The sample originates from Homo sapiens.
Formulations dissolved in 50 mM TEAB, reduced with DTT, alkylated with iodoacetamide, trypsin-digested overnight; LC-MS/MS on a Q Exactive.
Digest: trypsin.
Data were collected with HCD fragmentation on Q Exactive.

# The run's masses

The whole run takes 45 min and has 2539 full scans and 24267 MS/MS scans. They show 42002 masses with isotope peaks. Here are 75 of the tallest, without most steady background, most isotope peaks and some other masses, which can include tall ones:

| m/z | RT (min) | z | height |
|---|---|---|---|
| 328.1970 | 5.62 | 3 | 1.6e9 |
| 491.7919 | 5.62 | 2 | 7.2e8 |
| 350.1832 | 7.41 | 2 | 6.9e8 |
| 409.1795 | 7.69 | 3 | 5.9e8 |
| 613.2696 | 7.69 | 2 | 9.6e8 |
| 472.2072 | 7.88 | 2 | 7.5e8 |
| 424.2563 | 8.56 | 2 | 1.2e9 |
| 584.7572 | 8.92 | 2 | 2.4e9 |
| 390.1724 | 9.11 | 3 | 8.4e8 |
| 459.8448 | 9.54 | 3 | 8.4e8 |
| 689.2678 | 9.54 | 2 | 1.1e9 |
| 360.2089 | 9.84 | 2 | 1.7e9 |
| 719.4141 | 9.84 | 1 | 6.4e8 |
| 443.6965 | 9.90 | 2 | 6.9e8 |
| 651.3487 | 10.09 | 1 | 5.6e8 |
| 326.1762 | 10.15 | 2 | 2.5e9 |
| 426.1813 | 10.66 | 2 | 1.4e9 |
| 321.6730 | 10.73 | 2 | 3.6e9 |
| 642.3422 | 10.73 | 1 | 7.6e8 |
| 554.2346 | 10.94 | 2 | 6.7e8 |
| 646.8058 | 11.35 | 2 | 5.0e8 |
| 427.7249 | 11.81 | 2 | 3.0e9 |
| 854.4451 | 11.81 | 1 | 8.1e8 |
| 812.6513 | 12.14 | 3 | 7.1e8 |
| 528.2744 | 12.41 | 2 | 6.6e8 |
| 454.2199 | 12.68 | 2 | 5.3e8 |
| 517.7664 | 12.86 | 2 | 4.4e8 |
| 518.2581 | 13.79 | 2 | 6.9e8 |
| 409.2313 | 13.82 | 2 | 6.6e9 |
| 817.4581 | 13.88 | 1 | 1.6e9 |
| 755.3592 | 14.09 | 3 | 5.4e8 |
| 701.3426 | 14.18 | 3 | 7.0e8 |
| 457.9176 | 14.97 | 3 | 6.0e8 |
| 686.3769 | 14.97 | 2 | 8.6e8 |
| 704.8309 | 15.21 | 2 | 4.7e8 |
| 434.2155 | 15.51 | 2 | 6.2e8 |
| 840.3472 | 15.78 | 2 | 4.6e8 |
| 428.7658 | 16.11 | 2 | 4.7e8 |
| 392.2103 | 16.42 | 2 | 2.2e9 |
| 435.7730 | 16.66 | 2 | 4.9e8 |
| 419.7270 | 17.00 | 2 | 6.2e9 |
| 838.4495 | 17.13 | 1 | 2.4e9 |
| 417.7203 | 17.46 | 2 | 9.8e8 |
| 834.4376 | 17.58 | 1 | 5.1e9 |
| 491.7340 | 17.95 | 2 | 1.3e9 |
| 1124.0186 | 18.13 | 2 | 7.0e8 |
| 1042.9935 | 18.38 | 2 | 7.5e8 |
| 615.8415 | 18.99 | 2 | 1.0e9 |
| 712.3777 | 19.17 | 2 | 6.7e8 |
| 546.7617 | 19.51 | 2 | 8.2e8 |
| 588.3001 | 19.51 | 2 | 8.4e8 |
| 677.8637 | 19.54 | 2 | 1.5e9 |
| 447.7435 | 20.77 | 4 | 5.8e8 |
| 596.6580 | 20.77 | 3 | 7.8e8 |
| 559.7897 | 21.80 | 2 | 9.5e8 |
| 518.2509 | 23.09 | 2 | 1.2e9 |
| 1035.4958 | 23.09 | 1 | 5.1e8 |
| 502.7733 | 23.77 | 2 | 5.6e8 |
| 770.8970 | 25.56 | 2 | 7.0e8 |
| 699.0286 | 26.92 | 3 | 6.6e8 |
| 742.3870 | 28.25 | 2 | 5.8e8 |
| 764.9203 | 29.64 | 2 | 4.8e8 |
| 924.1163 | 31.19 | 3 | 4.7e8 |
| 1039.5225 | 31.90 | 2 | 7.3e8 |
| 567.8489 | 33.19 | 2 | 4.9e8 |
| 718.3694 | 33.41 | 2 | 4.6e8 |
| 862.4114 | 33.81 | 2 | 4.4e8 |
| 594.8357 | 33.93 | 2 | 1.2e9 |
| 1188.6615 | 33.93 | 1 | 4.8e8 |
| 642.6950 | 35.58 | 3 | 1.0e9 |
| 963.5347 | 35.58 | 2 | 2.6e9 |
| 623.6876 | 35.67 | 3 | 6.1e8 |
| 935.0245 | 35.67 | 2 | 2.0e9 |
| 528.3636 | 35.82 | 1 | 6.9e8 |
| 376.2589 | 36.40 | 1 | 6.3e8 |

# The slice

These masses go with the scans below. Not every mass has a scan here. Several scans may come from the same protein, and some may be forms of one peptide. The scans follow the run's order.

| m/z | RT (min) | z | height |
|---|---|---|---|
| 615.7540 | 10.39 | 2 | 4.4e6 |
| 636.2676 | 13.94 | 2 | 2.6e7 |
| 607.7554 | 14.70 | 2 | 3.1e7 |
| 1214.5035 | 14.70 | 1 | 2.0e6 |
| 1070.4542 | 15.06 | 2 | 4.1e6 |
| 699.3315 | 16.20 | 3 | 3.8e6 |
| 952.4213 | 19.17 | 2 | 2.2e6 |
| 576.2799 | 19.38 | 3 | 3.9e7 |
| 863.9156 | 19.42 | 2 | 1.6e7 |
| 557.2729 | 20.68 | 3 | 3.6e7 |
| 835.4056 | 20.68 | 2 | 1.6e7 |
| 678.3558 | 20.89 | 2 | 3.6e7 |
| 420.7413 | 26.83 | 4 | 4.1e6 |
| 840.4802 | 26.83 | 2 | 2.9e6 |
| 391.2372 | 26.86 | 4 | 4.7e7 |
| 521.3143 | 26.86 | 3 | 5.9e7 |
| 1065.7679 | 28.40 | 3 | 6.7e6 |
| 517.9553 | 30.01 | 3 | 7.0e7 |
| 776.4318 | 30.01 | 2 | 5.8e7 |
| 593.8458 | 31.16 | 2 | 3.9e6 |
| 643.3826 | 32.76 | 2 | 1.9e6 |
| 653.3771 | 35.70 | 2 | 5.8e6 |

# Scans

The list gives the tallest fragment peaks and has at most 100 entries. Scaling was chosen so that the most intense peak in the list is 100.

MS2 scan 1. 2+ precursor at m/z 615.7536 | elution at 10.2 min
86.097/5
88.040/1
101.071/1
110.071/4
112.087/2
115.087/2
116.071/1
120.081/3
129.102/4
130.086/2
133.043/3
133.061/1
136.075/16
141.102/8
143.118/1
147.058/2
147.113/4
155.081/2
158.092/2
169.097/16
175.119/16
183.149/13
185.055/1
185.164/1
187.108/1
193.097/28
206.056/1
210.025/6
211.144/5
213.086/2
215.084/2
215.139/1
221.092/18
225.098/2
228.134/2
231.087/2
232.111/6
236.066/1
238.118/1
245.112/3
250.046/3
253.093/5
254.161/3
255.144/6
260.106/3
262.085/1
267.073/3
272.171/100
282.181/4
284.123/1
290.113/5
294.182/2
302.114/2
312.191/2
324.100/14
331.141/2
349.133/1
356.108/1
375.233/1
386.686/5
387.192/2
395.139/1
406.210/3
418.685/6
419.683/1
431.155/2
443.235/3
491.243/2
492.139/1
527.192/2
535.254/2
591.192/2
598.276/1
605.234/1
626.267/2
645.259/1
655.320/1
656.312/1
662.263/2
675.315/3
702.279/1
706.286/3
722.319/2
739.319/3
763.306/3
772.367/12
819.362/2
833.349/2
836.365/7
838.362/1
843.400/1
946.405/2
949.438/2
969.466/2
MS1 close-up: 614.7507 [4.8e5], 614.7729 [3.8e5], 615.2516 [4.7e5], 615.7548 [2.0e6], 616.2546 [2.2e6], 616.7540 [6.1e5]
Assigned peaks: 136.075 [imm Y] | 324.100 [b_2] | 836.365 [y_7] | 418.685 [y_7²⁺] | 129.102 [y_1-H2O] | 147.113 [y_1] | 406.210 [y_3] | 133.043 [imm C(cam)] | 706.286 [y_6-NH3] | 535.254 [y_4] | 130.086 [y_1-NH3] | 395.139 [b_3]
First choice: YC(+57.02)AP(+15.99)GMEC(+57.02)VK (low); YC(+57.02)APGM(+15.99)EC(+57.02)VK (very low)
The site of the modification is ambiguous.
Source protein: Insulin-like growth factor-binding protein 7 (IGFBP7, Q16270), if the peptide is right

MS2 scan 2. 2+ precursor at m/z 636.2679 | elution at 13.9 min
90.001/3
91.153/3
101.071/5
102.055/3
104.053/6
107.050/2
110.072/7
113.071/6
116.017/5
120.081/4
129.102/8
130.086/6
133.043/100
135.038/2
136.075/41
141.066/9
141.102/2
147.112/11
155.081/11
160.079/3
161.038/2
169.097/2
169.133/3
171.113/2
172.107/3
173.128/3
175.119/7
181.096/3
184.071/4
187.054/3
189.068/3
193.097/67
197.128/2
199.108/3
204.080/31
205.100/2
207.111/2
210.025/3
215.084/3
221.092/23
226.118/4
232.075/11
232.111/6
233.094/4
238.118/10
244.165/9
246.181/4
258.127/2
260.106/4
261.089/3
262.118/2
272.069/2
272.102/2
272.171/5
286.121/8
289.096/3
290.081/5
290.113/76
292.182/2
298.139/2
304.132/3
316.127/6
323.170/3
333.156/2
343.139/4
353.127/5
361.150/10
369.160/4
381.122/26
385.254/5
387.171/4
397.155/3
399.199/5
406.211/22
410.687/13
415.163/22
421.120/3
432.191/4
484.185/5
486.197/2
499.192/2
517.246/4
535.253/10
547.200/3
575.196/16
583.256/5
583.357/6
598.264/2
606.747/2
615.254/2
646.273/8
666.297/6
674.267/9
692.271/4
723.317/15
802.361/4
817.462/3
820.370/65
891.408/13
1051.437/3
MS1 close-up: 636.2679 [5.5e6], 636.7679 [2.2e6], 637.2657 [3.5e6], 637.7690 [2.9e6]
Assigned peaks: 133.043 [imm C(cam)] | 193.097 [a_2] | 820.370 [y_7] | 136.075 [imm Y] | 381.122 [b_3] | 221.092 [b_2] | 406.211 [y_3] | 415.163 [int PGME] | 575.196 [int PGMEC(+57.02)] | 723.317 [y_6] | 410.687 [y_7²⁺] | 891.408 [y_8] | 147.112 [y_1] | 535.253 [y_4] | 674.267 [int PGMEC(+57.02)V] | 286.121 [int PGM] | 129.102 [y_1-H2O] | 104.053 [imm M] | 666.297 [y_5] | 130.086 [y_1-NH3] | 353.127 [a_3] | 517.246 [y_4-H2O] | 226.118 [int APG] | 246.181 [y_2] | 802.361 [y_7-H2O] | 421.120 [int MEC(+57.02)] | 1051.437 [y_9] | 102.055 [imm E]
First choice: GYC(+57.02)APGMEC(+57.02)VK (high)
Source protein: Insulin-like growth factor-binding protein 7 (IGFBP7, Q16270)

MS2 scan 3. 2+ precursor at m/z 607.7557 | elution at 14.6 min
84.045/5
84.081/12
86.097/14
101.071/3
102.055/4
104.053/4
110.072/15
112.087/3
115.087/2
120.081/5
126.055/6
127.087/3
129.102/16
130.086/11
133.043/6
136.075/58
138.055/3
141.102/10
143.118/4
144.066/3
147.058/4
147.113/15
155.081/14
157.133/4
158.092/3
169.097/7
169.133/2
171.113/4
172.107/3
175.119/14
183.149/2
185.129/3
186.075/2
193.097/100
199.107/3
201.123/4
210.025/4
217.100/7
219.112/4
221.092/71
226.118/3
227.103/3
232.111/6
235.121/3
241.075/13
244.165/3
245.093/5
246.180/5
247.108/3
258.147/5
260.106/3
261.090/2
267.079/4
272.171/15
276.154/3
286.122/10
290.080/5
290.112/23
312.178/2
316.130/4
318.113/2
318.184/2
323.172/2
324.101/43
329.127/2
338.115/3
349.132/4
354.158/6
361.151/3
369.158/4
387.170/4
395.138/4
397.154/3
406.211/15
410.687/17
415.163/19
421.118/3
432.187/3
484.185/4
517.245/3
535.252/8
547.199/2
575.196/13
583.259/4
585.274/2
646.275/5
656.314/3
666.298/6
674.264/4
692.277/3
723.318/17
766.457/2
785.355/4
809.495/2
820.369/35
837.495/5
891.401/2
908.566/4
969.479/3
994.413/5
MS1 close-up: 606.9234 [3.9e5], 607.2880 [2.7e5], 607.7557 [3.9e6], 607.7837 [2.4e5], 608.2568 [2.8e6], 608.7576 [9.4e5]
Compared with scan 2, this peptide measures about 57.02 Da lighter. Shared peaks include scan 2's y_2, y_3, y_4, y_5, y_6, y_7, y_7²⁺ and y_8. Shifted by that mass: that scan's b_3 to 324.101 (b_2 here).
Assigned peaks: 136.075 [imm Y] | 324.101 [b_2] | 820.369 [y_7] | 415.163 [int PGME] | 410.687 [y_7²⁺] | 723.318 [y_6] | 129.102 [y_1-H2O] | 406.211 [y_3] | 147.113 [y_1] | 575.196 [int PGMEC(+57.02)] | 84.081 [imm K-NH3] | 130.086 [y_1-NH3] | 286.122 [int PGM] | 535.252 [y_4] | 133.043 [imm C(cam)] | 666.298 [y_5] | 84.045 [imm E-H2O] | 246.180 [y_2] | 674.264 [int PGMEC(+57.02)V] | 395.138 [b_3] | 102.055 [imm E] | 104.053 [imm M] | 517.245 [y_4-H2O] | 421.118 [int MEC(+57.02)] | 226.118 [int APG] | 891.401 [y_8] | 318.113 [int GME] | 329.127 [int C(+57.02)AP]
First choice: YC(+57.02)APGMEC(+57.02)VK (high)
Source protein: Insulin-like growth factor-binding protein 7 (IGFBP7, Q16270)

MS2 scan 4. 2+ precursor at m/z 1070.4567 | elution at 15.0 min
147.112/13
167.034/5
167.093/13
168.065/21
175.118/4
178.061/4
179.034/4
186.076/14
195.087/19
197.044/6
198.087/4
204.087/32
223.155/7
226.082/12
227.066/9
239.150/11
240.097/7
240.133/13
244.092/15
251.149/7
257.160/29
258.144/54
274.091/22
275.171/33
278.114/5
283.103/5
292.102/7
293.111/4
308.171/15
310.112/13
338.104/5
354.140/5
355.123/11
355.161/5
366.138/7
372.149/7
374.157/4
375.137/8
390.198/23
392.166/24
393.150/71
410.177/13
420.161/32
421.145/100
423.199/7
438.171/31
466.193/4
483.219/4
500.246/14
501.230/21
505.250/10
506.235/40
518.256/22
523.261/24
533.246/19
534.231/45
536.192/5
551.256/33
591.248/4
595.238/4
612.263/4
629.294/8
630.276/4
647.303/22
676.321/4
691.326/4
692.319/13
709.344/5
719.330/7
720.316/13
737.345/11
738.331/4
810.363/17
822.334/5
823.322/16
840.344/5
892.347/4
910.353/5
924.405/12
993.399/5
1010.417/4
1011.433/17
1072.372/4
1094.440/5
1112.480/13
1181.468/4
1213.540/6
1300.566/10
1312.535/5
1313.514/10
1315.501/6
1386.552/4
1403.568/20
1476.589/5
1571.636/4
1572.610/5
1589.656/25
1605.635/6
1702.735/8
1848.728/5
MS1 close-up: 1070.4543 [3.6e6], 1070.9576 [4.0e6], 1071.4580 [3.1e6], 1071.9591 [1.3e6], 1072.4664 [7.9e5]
Assigned peaks: 421.145 [b_4-NH3] | 258.144 [y_2-NH3] | 534.231 [b_5-NH3] | 551.256 [b_5] | 275.171 [y_2] | 420.161 [b_4-H2O] | 438.171 [b_4] | 257.160 [y_2-H2O] | 1589.656 [y_13] | 523.261 [a_5] | 390.198 [y_3] | 647.303 [y_5] | 518.256 [y_4] | 501.230 [y_4-NH3] | 1403.568 [y_12] | 533.246 [b_5-H2O] | 195.087 [int GH] | 810.363 [y_6] | 1011.433 [y_8] | 823.322 [b_7-NH3] | 244.092 [b_2] | 308.171 [int GHL] | 500.246 [y_4-H2O] | 147.112 [y_1] | 310.112 [int DGH] | 410.177 [a_4] | 720.316 [b_6-NH3] | 1112.480 [y_9] | 167.093 [int GH-CO] | 226.082 [b_2-H2O] | 924.405 [y_7] | 737.345 [b_6] | 1313.514 [b_12-NH3] | 1300.566 [y_11] | 227.066 [b_2-NH3] | 629.294 [y_5-H2O] | 1702.735 [y_14] | 719.330 [b_6-H2O] | 223.155 [int HL-CO] | 423.199 [int DGHL] | 251.149 [int HL] | 372.149 [int QDQ] | 1605.635 [b_14-NH3] | 1213.540 [y_10] | 1312.535 [b_12-H2O] | 709.344 [a_6] | 283.103 [b_3-H2O] | 1572.610 [y_13-NH3] | 1476.589 [b_13-NH3] | 1848.728 [b_16-NH3] | 822.334 [b_7-H2O] | 840.344 [b_7] | 278.114 [int NY] | 910.353 [b_8-NH3] | 466.193 [int TSNY] | 293.111 [int YE] | 630.276 [y_5-NH3] | 1386.552 [y_12-NH3] | 1571.636 [y_13-H2O] | 1010.417 [b_9-H2O]
First choice: QDGHLWCSTTSNYEQDQK (high)
Source protein: Fibronectin (FN1, P02751)

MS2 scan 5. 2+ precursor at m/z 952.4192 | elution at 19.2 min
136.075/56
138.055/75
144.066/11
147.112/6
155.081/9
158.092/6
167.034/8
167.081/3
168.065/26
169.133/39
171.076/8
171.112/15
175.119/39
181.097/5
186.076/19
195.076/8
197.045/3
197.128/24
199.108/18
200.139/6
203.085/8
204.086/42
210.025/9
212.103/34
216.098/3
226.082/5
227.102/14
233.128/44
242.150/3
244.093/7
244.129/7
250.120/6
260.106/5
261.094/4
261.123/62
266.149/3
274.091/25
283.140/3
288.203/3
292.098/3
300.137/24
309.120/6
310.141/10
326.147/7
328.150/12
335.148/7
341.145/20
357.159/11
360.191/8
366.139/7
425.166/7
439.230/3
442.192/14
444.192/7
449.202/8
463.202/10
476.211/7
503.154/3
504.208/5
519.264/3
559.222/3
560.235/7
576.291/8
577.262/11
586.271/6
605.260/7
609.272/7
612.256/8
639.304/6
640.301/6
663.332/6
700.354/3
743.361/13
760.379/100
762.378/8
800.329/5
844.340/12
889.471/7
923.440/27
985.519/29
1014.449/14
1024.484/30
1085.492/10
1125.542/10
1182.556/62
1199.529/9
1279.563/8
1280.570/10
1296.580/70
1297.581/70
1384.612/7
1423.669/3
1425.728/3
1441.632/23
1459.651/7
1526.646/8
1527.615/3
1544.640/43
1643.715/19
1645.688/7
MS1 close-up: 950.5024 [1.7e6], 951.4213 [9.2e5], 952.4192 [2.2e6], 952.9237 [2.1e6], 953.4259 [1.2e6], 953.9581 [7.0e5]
Assigned peaks: 760.379 [y_7] | 1297.581 [y_12] | 261.123 [b_2] | 1182.556 [y_11] | 136.075 [imm Y] | 233.128 [a_2] | 1544.640 [y_15] | 169.133 [int PV-CO] | 175.119 [y_1] | 1024.484 [y_9] | 923.440 [y_8] | 300.137 [int PVC] | 197.128 [int PV] | 1441.632 [y_14] | 1643.715 [y_16] | 357.159 [int PVCG] | 463.202 [b_4] | 1125.542 [y_10] | 1280.570 [y_12-NH3] | 360.191 [b_3] | 1279.563 [y_12-H2O] | 203.085 [int VC] | 576.291 [y_5] | 1526.646 [y_15-H2O] | 449.202 [int TYPS] | 1384.612 [y_13] | 444.192 [int PVCGS] | 158.092 [y_1-NH3] | 663.332 [y_6] | 260.106 [int VCG] | 242.150 [int QL] | 288.203 [y_2] | 1527.615 [y_15-NH3] | 519.264 [y_4]
First choice: YPVCGSDGTTYPSGCQLR (high)
Source protein: Insulin-like growth factor-binding protein 7 (IGFBP7, Q16270)

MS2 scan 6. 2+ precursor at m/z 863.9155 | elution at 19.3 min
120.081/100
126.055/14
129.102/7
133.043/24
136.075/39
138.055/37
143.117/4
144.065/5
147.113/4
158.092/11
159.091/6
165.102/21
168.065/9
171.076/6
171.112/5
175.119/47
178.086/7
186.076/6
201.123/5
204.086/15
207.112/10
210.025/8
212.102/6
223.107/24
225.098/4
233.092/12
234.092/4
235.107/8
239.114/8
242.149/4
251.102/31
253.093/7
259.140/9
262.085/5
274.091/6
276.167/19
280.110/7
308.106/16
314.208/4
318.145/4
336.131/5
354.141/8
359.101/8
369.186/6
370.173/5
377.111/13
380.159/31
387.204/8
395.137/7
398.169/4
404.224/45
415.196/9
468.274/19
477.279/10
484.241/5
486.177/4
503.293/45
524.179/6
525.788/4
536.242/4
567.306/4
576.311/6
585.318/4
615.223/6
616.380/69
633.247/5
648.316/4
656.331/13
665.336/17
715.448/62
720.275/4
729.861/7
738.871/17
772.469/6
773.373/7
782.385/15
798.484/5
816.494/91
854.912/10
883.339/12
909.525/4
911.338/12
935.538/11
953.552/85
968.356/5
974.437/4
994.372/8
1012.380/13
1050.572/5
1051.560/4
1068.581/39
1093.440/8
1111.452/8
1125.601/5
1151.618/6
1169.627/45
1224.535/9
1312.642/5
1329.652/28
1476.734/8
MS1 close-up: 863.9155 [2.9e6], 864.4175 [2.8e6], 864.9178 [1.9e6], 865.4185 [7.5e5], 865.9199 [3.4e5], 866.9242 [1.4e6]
Assigned peaks: 120.081 [imm F] | 816.494 [y_7] | 953.552 [y_8] | 616.380 [y_5] | 715.448 [y_6] | 175.119 [y_1] | 404.224 [y_3] | 1169.627 [y_10] | 503.293 [y_4] | 1068.581 [y_9] | 136.075 [imm Y] | 380.159 [b_3-H2O] | 251.102 [b_2] | 1329.652 [y_11] | 223.107 [a_2] | 133.043 [imm C(cam)] | 276.167 [y_2] | 468.274 [y_8-H2O²⁺] | 665.336 [y_11²⁺] | 738.871 [y_12²⁺] | 308.106 [int FC(+57.02)] | 782.385 [y_13²⁺] | 1012.380 [b_8] | 377.111 [int C(+57.02)TD] | 656.331 [y_11-H2O²⁺] | 911.338 [b_7] | 883.339 [a_7] | 233.092 [b_2-H2O] | 935.538 [y_8-H2O] | 158.092 [y_1-NH3] | 207.112 [int SF-CO] | 477.279 [y_8²⁺] | 854.912 [prec-H2O²⁺] | 1224.535 [b_10] | 259.140 [y_2-NH3] | 354.141 [int TDH] | 1093.440 [b_9-H2O] | 387.204 [y_3-NH3] | 239.114 [int HT] | 994.372 [b_8-H2O] | 235.107 [int SF] | 359.101 [int C(+57.02)TD-H2O] | 1476.734 [y_12] | 1111.452 [b_9] | 253.093 [int DH] | 729.861 [y_12-H2O²⁺] | 773.373 [y_13-H2O²⁺] | 280.110 [int FC(+57.02)-CO] | 395.137 [int SFC(+57.02)] | 1151.618 [y_10-H2O] | 524.179 [int FC(+57.02)TD] | 576.311 [y_10-H2O²⁺] | 1312.642 [y_11-NH3] | 370.173 [a_3] | 336.131 [int TDH-H2O] | 262.085 [int C(+57.02)T] | 798.484 [y_7-H2O] | 1050.572 [y_9-H2O] | 201.123 [int TV] | 398.169 [b_3] | 1051.560 [y_9-NH3] | 234.092 [int C(+57.02)T-CO] | 314.208 [int TVL] | 525.788 [y_9-H2O²⁺] | 585.318 [y_10²⁺] | 225.098 [int DH-CO]
First choice: YSFC(+57.02)TDHTVLVQTR (high)
Source protein: Fibronectin (FN1, P02751)

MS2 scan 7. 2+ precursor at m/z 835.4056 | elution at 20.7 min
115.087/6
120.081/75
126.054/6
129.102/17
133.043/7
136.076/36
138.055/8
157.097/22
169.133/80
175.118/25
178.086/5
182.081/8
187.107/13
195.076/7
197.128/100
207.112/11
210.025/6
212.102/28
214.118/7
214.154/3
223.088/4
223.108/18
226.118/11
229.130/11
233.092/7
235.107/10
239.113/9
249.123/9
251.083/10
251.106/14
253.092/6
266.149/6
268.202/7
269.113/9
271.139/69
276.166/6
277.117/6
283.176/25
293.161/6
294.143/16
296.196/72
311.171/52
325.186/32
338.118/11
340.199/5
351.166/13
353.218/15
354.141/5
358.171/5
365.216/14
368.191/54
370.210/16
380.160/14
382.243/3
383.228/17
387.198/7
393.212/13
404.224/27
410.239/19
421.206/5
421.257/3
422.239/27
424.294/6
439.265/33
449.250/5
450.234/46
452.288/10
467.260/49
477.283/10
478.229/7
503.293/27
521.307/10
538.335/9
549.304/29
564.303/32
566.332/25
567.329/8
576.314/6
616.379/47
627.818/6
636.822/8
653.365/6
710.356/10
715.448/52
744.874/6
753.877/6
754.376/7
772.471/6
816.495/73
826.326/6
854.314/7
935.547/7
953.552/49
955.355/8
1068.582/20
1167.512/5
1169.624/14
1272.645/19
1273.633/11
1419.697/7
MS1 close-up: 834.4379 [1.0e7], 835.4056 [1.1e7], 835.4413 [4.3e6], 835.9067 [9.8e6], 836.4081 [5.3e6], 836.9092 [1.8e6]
Against scan 6, this peptide measures about 57.02 Da lighter. The peaks in common include scan 6's y_4, y_5, y_6, y_7, y_8, y_8²⁺, y_9 and y_10. Shifted by that mass, divided by the ion's charge: that scan's b_7 to 854.314, b_8 to 955.355, b_10 to 1167.512, y_11 to 1272.645, y_11²⁺ to 636.822.
Assigned peaks: 120.081 [imm F] | 816.495 [y_7] | 715.448 [y_6] | 953.552 [y_8] | 616.379 [y_5] | 136.076 [imm Y] | 404.224 [y_3] | 503.293 [y_4] | 175.118 [y_1] | 1068.582 [y_9] | 1272.645 [y_11] | 223.108 [a_2] | 251.106 [b_2] | 1169.624 [y_10] | 380.160 [b_3-H2O] | 338.118 [int SFC] | 710.356 [y_12²⁺] | 477.283 [y_8²⁺] | 636.822 [y_11²⁺] | 955.355 [b_8] | 387.198 [y_3-NH3] | 233.092 [b_2-H2O] | 854.314 [b_7] | 935.547 [y_8-H2O] | 754.376 [y_13²⁺ 13C] | 1419.697 [y_12] | 753.877 [y_13²⁺] | 276.166 [y_2] | 576.314 [y_10-H2O²⁺] | 744.874 [y_13-H2O²⁺] | 627.818 [y_11-H2O²⁺] | 354.141 [int TDH] | 1167.512 [b_10]
First choice: YSFCTDHTVLVQTR (high)
Source protein: Fibronectin (FN1, P02751)

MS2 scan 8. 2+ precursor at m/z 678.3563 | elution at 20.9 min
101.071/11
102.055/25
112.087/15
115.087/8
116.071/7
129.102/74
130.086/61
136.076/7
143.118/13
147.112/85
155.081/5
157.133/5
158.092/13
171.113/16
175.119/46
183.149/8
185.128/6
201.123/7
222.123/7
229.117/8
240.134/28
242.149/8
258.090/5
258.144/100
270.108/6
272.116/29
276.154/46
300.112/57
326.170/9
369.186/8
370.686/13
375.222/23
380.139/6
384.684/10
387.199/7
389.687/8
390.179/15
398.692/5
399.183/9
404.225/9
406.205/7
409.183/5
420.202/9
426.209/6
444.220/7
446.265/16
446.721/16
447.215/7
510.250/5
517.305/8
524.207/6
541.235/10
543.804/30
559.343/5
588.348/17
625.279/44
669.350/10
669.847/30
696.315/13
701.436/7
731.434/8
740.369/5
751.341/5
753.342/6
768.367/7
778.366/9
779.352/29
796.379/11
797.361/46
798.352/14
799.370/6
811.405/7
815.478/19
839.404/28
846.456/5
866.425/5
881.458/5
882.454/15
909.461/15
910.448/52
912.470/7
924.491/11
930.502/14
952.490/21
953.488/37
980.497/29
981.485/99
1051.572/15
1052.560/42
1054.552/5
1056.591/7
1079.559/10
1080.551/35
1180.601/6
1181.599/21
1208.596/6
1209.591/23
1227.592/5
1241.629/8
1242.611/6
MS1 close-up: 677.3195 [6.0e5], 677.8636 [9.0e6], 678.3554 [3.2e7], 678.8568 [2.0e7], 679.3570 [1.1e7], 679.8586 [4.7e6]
Assigned peaks: 175.119 [y_1] | 1080.551 [b_10] | 543.804 [y_9²⁺] | 669.847 [prec-NH3²⁺] | 839.404 [b_8] | 1181.599 [b_11] | 952.490 [b_9] | 815.478 [y_7] | 588.348 [y_5] | 112.087 [imm R-NH3] | 930.502 [y_8] | 158.092 [y_1-NH3] | 924.491 [a_9] | 101.071 [imm Q] | 669.350 [prec-H2O²⁺] | 541.235 [b_5] | 384.684 [b_7²⁺] | 404.225 [y_3] | 420.202 [b_8²⁺] | 1241.629 [y_11-NH3] | 517.305 [y_4] | 701.436 [y_6] | 768.367 [b_7] | 811.405 [a_8] | 387.199 [y_3-NH3] | 426.209 [b_4] | 270.108 [b_3] | 524.207 [b_5-NH3] | 155.081 [b_2] | 740.369 [a_7] | 409.183 [b_4-NH3] | 751.341 [b_7-NH3]
First choice: PGDRDNLAIQTR (high)
Source protein: Insulin-like growth factor-binding protein 7 (IGFBP7, Q16270)

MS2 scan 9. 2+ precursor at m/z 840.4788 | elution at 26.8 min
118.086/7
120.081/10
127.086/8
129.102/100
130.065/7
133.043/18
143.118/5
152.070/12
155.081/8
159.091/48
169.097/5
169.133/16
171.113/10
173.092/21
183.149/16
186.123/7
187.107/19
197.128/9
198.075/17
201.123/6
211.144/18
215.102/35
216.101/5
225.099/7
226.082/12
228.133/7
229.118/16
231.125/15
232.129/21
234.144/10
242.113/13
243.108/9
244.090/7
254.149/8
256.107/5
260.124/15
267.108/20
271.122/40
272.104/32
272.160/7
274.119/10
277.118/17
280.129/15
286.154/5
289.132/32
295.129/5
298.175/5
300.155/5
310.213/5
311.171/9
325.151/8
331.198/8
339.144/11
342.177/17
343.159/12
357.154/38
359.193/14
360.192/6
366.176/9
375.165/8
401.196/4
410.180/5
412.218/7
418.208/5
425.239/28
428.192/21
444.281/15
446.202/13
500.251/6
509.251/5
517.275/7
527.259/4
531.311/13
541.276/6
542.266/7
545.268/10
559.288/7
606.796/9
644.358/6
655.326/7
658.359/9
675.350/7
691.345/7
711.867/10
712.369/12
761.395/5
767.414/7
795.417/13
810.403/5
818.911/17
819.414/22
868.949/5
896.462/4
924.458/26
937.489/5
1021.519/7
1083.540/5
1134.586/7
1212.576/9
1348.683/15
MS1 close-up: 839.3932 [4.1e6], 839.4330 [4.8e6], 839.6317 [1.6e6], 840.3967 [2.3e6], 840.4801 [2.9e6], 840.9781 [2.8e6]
Assigned peaks: 129.102 [y_1-H2O] | 159.091 [imm W] | 444.281 [y_4] | 531.311 [y_5] | 234.144 [y_2] | 658.359 [b_12-H2O²⁺] | 767.414 [b_14²⁺] | 517.275 [b_9-NH3²⁺] | 937.489 [b_8]
First choice: KHEVTGWVLVSPLSK (medium)
Source protein: Insulin-like growth factor-binding protein 7 (IGFBP7, Q16270), if the peptide is right

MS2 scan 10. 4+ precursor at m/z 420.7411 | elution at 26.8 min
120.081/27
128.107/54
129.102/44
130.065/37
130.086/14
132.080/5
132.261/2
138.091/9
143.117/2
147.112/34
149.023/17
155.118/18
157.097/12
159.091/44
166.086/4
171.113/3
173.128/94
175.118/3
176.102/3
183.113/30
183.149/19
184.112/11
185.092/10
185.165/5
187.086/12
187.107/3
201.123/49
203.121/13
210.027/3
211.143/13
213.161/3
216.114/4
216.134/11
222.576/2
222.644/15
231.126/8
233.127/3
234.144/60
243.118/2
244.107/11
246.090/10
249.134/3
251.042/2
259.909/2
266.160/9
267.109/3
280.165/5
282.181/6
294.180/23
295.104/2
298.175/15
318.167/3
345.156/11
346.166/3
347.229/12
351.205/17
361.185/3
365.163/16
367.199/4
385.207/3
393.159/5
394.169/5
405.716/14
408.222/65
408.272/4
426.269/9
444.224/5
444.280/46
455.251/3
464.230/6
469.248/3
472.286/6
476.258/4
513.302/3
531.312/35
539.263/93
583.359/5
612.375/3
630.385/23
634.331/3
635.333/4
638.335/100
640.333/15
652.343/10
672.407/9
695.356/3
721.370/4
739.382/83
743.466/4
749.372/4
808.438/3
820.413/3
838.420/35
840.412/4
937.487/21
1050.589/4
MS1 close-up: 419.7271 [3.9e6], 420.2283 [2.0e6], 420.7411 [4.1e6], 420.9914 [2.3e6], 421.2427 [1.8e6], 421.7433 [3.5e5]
Assigned peaks: 234.144 [y_2] | 444.280 [y_4] | 159.091 [imm W] | 129.102 [y_1-H2O] | 531.312 [y_5] | 838.420 [b_7] | 147.112 [y_1] | 630.385 [y_6] | 937.487 [b_8] | 298.175 [int SPL] | 222.644 [y_4²⁺] | 130.086 [y_1-NH3] | 347.229 [y_3] | 345.156 [int TGW] | 216.134 [y_2-H2O] | 652.343 [b_6] | 266.160 [b_2] | 426.269 [y_4-H2O] | 280.165 [int SPL-H2O] | 444.224 [int VTGW] | 476.258 [b_4-H2O] | 743.466 [y_7] | 385.207 [int SPLS] | 634.331 [b_6-H2O] | 513.302 [y_5-H2O] | 469.248 [b_8²⁺] | 820.413 [b_7-H2O] | 612.375 [y_6-H2O] | 249.134 [b_2-NH3]
First choice: KHEVTGWVLVSPLSK (high)
Source protein: Insulin-like growth factor-binding protein 7 (IGFBP7, Q16270)

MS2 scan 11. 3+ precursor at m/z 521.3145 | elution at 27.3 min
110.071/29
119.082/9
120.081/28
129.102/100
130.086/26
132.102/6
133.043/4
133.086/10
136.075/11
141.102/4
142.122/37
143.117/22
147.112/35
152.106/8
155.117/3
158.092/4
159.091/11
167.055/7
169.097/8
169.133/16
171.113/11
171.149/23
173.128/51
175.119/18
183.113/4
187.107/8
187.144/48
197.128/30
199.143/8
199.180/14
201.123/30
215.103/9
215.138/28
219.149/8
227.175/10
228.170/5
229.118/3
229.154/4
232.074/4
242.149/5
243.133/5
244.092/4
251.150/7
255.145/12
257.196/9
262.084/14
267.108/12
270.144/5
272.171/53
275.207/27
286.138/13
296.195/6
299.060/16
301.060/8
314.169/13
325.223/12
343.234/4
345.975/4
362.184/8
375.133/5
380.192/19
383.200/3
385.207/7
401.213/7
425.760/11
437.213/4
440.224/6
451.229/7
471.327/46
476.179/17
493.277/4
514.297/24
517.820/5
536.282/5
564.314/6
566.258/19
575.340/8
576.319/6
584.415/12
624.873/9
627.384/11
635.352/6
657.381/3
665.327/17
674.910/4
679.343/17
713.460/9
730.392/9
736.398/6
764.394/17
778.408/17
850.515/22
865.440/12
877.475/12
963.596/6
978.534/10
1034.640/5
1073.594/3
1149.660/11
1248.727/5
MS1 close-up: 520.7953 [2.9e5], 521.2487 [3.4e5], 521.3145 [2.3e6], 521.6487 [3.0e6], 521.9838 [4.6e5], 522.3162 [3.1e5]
Assigned peaks: 129.102 [y_1-H2O] | 187.144 [a_2] | 471.327 [y_4] | 147.112 [y_1] | 197.128 [b_2-H2O] | 110.071 [imm H] | 215.138 [b_2] | 275.207 [y_2] | 130.086 [y_1-NH3] | 850.515 [y_7] | 380.192 [int LHE] | 286.138 [int VDA] | 314.169 [int VVD] | 325.223 [int PVK] | 584.415 [y_5] | 1149.660 [y_10] | 425.760 [y_7²⁺] | 978.534 [b_9] | 713.460 [y_6] | 624.873 [y_11²⁺] | 257.196 [y_2-H2O] | 575.340 [y_10²⁺] | 362.184 [int LHE-H2O] | 451.229 [int ALHE] | 385.207 [int VVDA] | 296.195 [b_3-H2O] | 963.596 [y_8] | 517.820 [y_9²⁺] | 1034.640 [y_9] | 1248.727 [y_11] | 437.213 [int DALH] | 493.277 [int LHEI] | 1073.594 [b_10-H2O]
First choice: ITVVDALHEIPVKK (high)
Source protein: Insulin-like growth factor-binding protein 7 (IGFBP7, Q16270)

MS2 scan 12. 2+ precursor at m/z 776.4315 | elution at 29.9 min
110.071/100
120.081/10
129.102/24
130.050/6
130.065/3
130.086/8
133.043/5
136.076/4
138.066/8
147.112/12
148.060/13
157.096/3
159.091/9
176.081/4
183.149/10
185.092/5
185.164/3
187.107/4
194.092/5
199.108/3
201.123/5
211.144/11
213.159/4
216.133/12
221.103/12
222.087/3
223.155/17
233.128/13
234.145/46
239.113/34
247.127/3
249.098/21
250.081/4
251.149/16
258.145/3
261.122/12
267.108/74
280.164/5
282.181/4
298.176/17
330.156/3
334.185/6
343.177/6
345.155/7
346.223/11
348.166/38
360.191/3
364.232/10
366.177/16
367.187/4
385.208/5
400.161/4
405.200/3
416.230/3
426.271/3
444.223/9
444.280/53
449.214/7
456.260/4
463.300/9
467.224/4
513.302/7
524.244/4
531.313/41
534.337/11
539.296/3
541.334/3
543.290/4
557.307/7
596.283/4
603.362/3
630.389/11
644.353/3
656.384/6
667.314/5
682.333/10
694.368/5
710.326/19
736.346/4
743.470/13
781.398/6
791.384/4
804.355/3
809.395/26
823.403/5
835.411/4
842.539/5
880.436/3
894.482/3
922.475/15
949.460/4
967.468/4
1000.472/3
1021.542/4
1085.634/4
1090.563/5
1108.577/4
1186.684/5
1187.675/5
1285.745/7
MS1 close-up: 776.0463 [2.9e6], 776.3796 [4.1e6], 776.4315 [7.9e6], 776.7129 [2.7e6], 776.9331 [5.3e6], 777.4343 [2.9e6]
Against scan 10, the neutral mass is about 128.09 Da lighter. Shared peaks include scan 10's y_1, y_2, y_4, y_5, y_6 and y_7. Shifted by that mass, divided by the ion's charge: scan 10's b_6 to 524.244 (b_5 here), b_7 to 710.326 (b_6 here), b_8 to 809.395 (b_7 here), b_8²⁺ to 405.200 (b_7²⁺ here).
Assigned peaks: 110.071 [imm H] | 267.108 [b_2] | 444.280 [y_4] | 234.145 [y_2] | 531.313 [y_5] | 348.166 [b_3-H2O] | 239.113 [a_2] | 809.395 [b_7] | 129.102 [y_1-H2O] | 249.098 [b_2-H2O] | 710.326 [b_6] | 298.176 [int SPL] | 366.177 [b_3] | 922.475 [b_8] | 743.470 [y_7] | 147.112 [y_1] | 216.133 [y_2-H2O] | 630.389 [y_6] | 211.144 [int PL] | 183.149 [int PL-CO] | 682.333 [a_6] | 444.223 [int VTGW] | 159.091 [imm W] | 130.086 [y_1-NH3] | 345.155 [int TGW] | 513.302 [y_5-H2O] | 1285.745 [y_12] | 449.214 [b_4-H2O] | 343.177 [int GWV] | 781.398 [a_7] | 185.092 [int SP] | 842.539 [y_8] | 201.123 [int VT] | 1090.563 [b_10-H2O] | 694.368 [b_13-H2O²⁺] | 385.208 [int SPLS] | 280.164 [int SPL-H2O] | 1186.684 [y_11] | 1085.634 [y_10] | 1108.577 [b_10] | 1021.542 [b_9] | 791.384 [b_7-H2O] | 456.260 [int GWVL] | 213.159 [int VL] | 187.107 [int VS] | 524.244 [b_5] | 467.224 [b_4] | 894.482 [a_8] | 426.271 [y_4-H2O] | 258.145 [int VTG] | 185.164 [int VL-CO] | 157.096 [int SP-CO] | 405.200 [b_7²⁺]
First choice: HEVTGWVLVSPLSK (high)
Source protein: Insulin-like growth factor-binding protein 7 (IGFBP7, Q16270)

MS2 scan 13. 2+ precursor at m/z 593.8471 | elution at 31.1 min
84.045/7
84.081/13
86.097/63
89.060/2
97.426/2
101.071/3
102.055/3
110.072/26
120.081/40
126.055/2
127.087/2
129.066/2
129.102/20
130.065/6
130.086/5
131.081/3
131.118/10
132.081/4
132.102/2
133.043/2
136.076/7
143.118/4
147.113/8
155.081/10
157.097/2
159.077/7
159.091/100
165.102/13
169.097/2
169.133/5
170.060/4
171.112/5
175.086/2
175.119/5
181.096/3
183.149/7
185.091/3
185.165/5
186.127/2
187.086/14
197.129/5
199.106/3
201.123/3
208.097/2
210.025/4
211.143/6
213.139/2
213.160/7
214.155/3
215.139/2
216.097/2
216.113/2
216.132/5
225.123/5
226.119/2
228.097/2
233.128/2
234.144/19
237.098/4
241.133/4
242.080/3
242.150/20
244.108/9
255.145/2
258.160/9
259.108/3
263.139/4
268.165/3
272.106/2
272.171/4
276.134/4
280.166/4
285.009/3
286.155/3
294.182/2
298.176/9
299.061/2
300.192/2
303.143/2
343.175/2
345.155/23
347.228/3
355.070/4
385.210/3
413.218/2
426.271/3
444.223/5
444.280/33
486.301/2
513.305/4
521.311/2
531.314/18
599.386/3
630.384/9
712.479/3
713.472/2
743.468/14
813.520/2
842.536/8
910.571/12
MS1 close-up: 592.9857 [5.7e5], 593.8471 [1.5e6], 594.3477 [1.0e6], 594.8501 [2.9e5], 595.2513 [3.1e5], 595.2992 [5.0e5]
Against scan 12, this peptide measures about 365.17 Da lighter. Recurring here: scan 12's y_1, y_2, y_4, y_5, y_6, y_7 and y_8. Moved by the same mass: scan 12's b_5 to 159.077 (b_2 here), b_6 to 345.155 (b_3 here), b_7 to 444.223 (b_4 here).
Assigned peaks: 159.091 [imm W] | 86.097 [imm L/I] | 444.280 [y_4] | 345.155 [b_3] | 129.102 [y_1-H2O] | 234.144 [y_2] | 531.314 [y_5] | 743.468 [y_7] | 84.081 [imm K-NH3] | 298.176 [int SPL] | 258.160 [int WV-CO] | 244.108 [int GW] | 630.384 [y_6] | 842.536 [y_8] | 147.113 [y_1] | 183.149 [int PL-CO] | 159.077 [b_2] | 213.160 [int VL] | 211.143 [int PL] | 185.165 [int VL-CO] | 216.132 [y_2-H2O] | 130.086 [y_1-NH3] | 444.223 [b_4] | 513.305 [y_5-H2O] | 280.166 [int SPL-H2O] | 185.091 [int SP] | 286.155 [int WV] | 385.210 [int SPLS] | 131.081 [a_2] | 201.123 [int LS] | 426.271 [y_4-H2O] | 347.228 [y_3] | 216.113 [int GW-CO] | 157.097 [int SP-CO] | 300.192 [int LVS] | 343.175 [int GWV]
First choice: TGWVLVSPLSK (high)
Source protein: Insulin-like growth factor-binding protein 7 (IGFBP7, Q16270)

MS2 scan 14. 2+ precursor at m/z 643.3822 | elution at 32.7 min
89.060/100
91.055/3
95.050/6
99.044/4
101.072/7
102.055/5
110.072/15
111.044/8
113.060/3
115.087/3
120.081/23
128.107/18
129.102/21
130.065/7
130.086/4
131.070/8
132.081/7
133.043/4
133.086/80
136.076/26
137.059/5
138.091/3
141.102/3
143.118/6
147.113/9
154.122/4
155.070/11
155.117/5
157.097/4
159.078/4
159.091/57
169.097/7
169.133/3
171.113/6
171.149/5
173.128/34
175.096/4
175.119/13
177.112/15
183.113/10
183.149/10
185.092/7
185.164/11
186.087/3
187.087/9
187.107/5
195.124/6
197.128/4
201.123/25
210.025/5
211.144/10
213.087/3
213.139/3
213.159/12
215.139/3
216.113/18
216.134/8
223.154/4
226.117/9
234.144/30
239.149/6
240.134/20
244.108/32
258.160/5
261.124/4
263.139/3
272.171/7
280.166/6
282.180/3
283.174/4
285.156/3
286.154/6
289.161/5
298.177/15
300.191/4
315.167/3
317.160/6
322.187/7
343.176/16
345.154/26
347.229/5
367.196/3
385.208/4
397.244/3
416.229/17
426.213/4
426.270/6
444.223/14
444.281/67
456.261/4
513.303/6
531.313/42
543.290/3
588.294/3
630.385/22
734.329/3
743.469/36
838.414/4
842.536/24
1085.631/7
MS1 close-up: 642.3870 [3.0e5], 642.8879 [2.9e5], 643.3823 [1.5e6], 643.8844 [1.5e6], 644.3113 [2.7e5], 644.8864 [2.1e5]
Against scan 13, the neutral mass is about 99.07 Da heavier. Recurring here: that scan's y_1, y_2, y_3, y_4, y_5, y_6, y_7 and y_8. Moved by the same mass: that scan's b_3 to 444.223 (b_4 here), b_4 to 543.290 (b_5 here).
Assigned peaks: 444.281 [y_4] | 159.091 [imm W] | 531.313 [y_5] | 743.469 [y_7] | 173.128 [a_2] | 234.144 [y_2] | 345.154 [int TGW] | 201.123 [b_2] | 842.536 [y_8] | 630.385 [y_6] | 129.102 [y_1-H2O] | 240.134 [b_3-H2O] | 416.229 [a_4] | 343.176 [int GWV] | 298.177 [int SPL] | 444.223 [b_4] | 183.113 [b_2-H2O] | 147.113 [y_1] | 216.134 [y_2-H2O] | 1085.631 [y_10] | 426.270 [y_4-H2O] | 280.166 [int SPL-H2O] | 513.303 [y_5-H2O] | 347.229 [y_3] | 130.086 [y_1-NH3] | 385.208 [int SPLS] | 300.191 [int LVS] | 426.213 [b_4-H2O] | 456.261 [int GWVL] | 282.180 [int LVS-H2O] | 543.290 [b_5] | 397.244 [int LVSP]
First choice: VTGWVLVSPLSK (high)
Source protein: Insulin-like growth factor-binding protein 7 (IGFBP7, Q16270)

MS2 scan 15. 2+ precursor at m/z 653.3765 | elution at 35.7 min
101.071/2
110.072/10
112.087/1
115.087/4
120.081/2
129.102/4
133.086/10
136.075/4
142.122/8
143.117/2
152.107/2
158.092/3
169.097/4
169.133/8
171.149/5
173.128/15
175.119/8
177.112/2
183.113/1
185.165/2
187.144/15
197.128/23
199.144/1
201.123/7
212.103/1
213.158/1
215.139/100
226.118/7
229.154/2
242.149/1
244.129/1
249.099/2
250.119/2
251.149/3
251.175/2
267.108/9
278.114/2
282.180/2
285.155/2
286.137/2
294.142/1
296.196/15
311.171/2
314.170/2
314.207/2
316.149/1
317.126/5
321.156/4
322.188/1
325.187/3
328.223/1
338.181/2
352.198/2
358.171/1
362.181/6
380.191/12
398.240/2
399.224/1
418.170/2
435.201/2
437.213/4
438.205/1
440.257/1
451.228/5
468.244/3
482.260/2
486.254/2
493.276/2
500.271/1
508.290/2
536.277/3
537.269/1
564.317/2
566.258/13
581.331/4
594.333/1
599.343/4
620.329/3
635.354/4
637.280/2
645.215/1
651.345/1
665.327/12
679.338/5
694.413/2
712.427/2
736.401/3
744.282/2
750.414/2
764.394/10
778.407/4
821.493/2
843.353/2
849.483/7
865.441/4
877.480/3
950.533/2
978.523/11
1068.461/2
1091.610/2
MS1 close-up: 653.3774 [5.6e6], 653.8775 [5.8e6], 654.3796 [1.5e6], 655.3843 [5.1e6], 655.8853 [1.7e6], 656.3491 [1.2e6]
Compared with scan 11, this peptide measures about 256.18 Da lighter. Shared peaks include scan 11's b_2 and b_9. Shifted by that mass: scan 11's y_5 to 328.223 (y_3 here), y_7 to 594.333 (y_5 here).
Assigned peaks: 215.139 [b_2] | 197.128 [b_2-H2O] | 173.128 [int TV-CO] | 187.144 [a_2] | 296.196 [b_3-H2O] | 380.191 [int LHE] | 978.523 [b_9] | 110.072 [imm H] | 267.108 [int HE] | 849.483 [b_8] | 201.123 [int TV] | 362.181 [int LHE-H2O] | 171.149 [int VV-CO] | 451.228 [int ALHE] | 581.331 [b_6-H2O] | 437.213 [int DALH] | 599.343 [b_6] | 251.149 [int LH] | 249.099 [int HE-H2O] | 950.533 [a_9] | 821.493 [a_8] | 712.427 [b_7] | 493.276 [int LHEI] | 314.207 [b_3] | 314.170 [int VVD] | 694.413 [b_7-H2O] | 1091.610 [b_10] | 199.144 [int VV] | 183.113 [int TV-H2O] | 322.188 [int ALH] | 594.333 [y_5] | 328.223 [y_3] | 399.224 [int VDAL]
First choice: ITVVDALHEIPV (high)
Source protein: Insulin-like growth factor-binding protein 7 (IGFBP7, Q16270)

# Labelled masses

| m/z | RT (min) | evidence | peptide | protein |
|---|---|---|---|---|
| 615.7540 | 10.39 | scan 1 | YC(+57.02)AP(+15.99)GMEC(+57.02)VK (uncertain) | IGFBP7, if the peptide is right |
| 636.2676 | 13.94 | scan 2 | GYC(+57.02)APGMEC(+57.02)VK | IGFBP7 |
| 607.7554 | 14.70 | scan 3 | YC(+57.02)APGMEC(+57.02)VK | IGFBP7 |
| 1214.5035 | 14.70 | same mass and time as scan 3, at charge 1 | YC(+57.02)APGMEC(+57.02)VK | IGFBP7 |
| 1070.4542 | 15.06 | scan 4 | QDGHLWCSTTSNYEQDQK | FN1 |
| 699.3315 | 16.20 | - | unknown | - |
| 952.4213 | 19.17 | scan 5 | YPVCGSDGTTYPSGCQLR | IGFBP7 |
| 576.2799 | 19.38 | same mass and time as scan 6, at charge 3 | YSFC(+57.02)TDHTVLVQTR | FN1 |
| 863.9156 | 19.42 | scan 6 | YSFC(+57.02)TDHTVLVQTR | FN1 |
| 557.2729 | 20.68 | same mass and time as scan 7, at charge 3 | YSFCTDHTVLVQTR | FN1 |
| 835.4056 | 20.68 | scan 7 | YSFCTDHTVLVQTR | FN1 |
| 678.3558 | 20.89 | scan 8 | PGDRDNLAIQTR | IGFBP7 |
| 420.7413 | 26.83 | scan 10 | KHEVTGWVLVSPLSK | IGFBP7 |
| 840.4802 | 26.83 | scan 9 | KHEVTGWVLVSPLSK (uncertain) | IGFBP7, if the peptide is right |
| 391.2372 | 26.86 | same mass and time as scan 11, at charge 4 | ITVVDALHEIPVKK | IGFBP7 |
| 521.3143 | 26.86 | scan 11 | ITVVDALHEIPVKK | IGFBP7 |
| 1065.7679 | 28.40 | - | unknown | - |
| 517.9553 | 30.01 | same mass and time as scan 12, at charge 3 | HEVTGWVLVSPLSK | IGFBP7 |
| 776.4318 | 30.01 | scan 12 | HEVTGWVLVSPLSK | IGFBP7 |
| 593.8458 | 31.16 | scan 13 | TGWVLVSPLSK | IGFBP7 |
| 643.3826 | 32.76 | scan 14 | VTGWVLVSPLSK | IGFBP7 |
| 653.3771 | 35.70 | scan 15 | ITVVDALHEIPV | IGFBP7 |

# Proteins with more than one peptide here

- Scans 2, 3, 5, 8, 10, 11, 12, 13, 14 and 15: 10 peptides of Insulin-like growth factor-binding protein 7 (IGFBP7, Q16270). These scans cover residues 79-89, 117-134, 210-221, 226-240 and 263-276 of its 282 residues. Scans 1 and 9 may belong here too.
- Scans 4, 6 and 7: 2 peptides of Fibronectin (FN1, P02751). These scans cover residues 380-411 of its 2477 residues.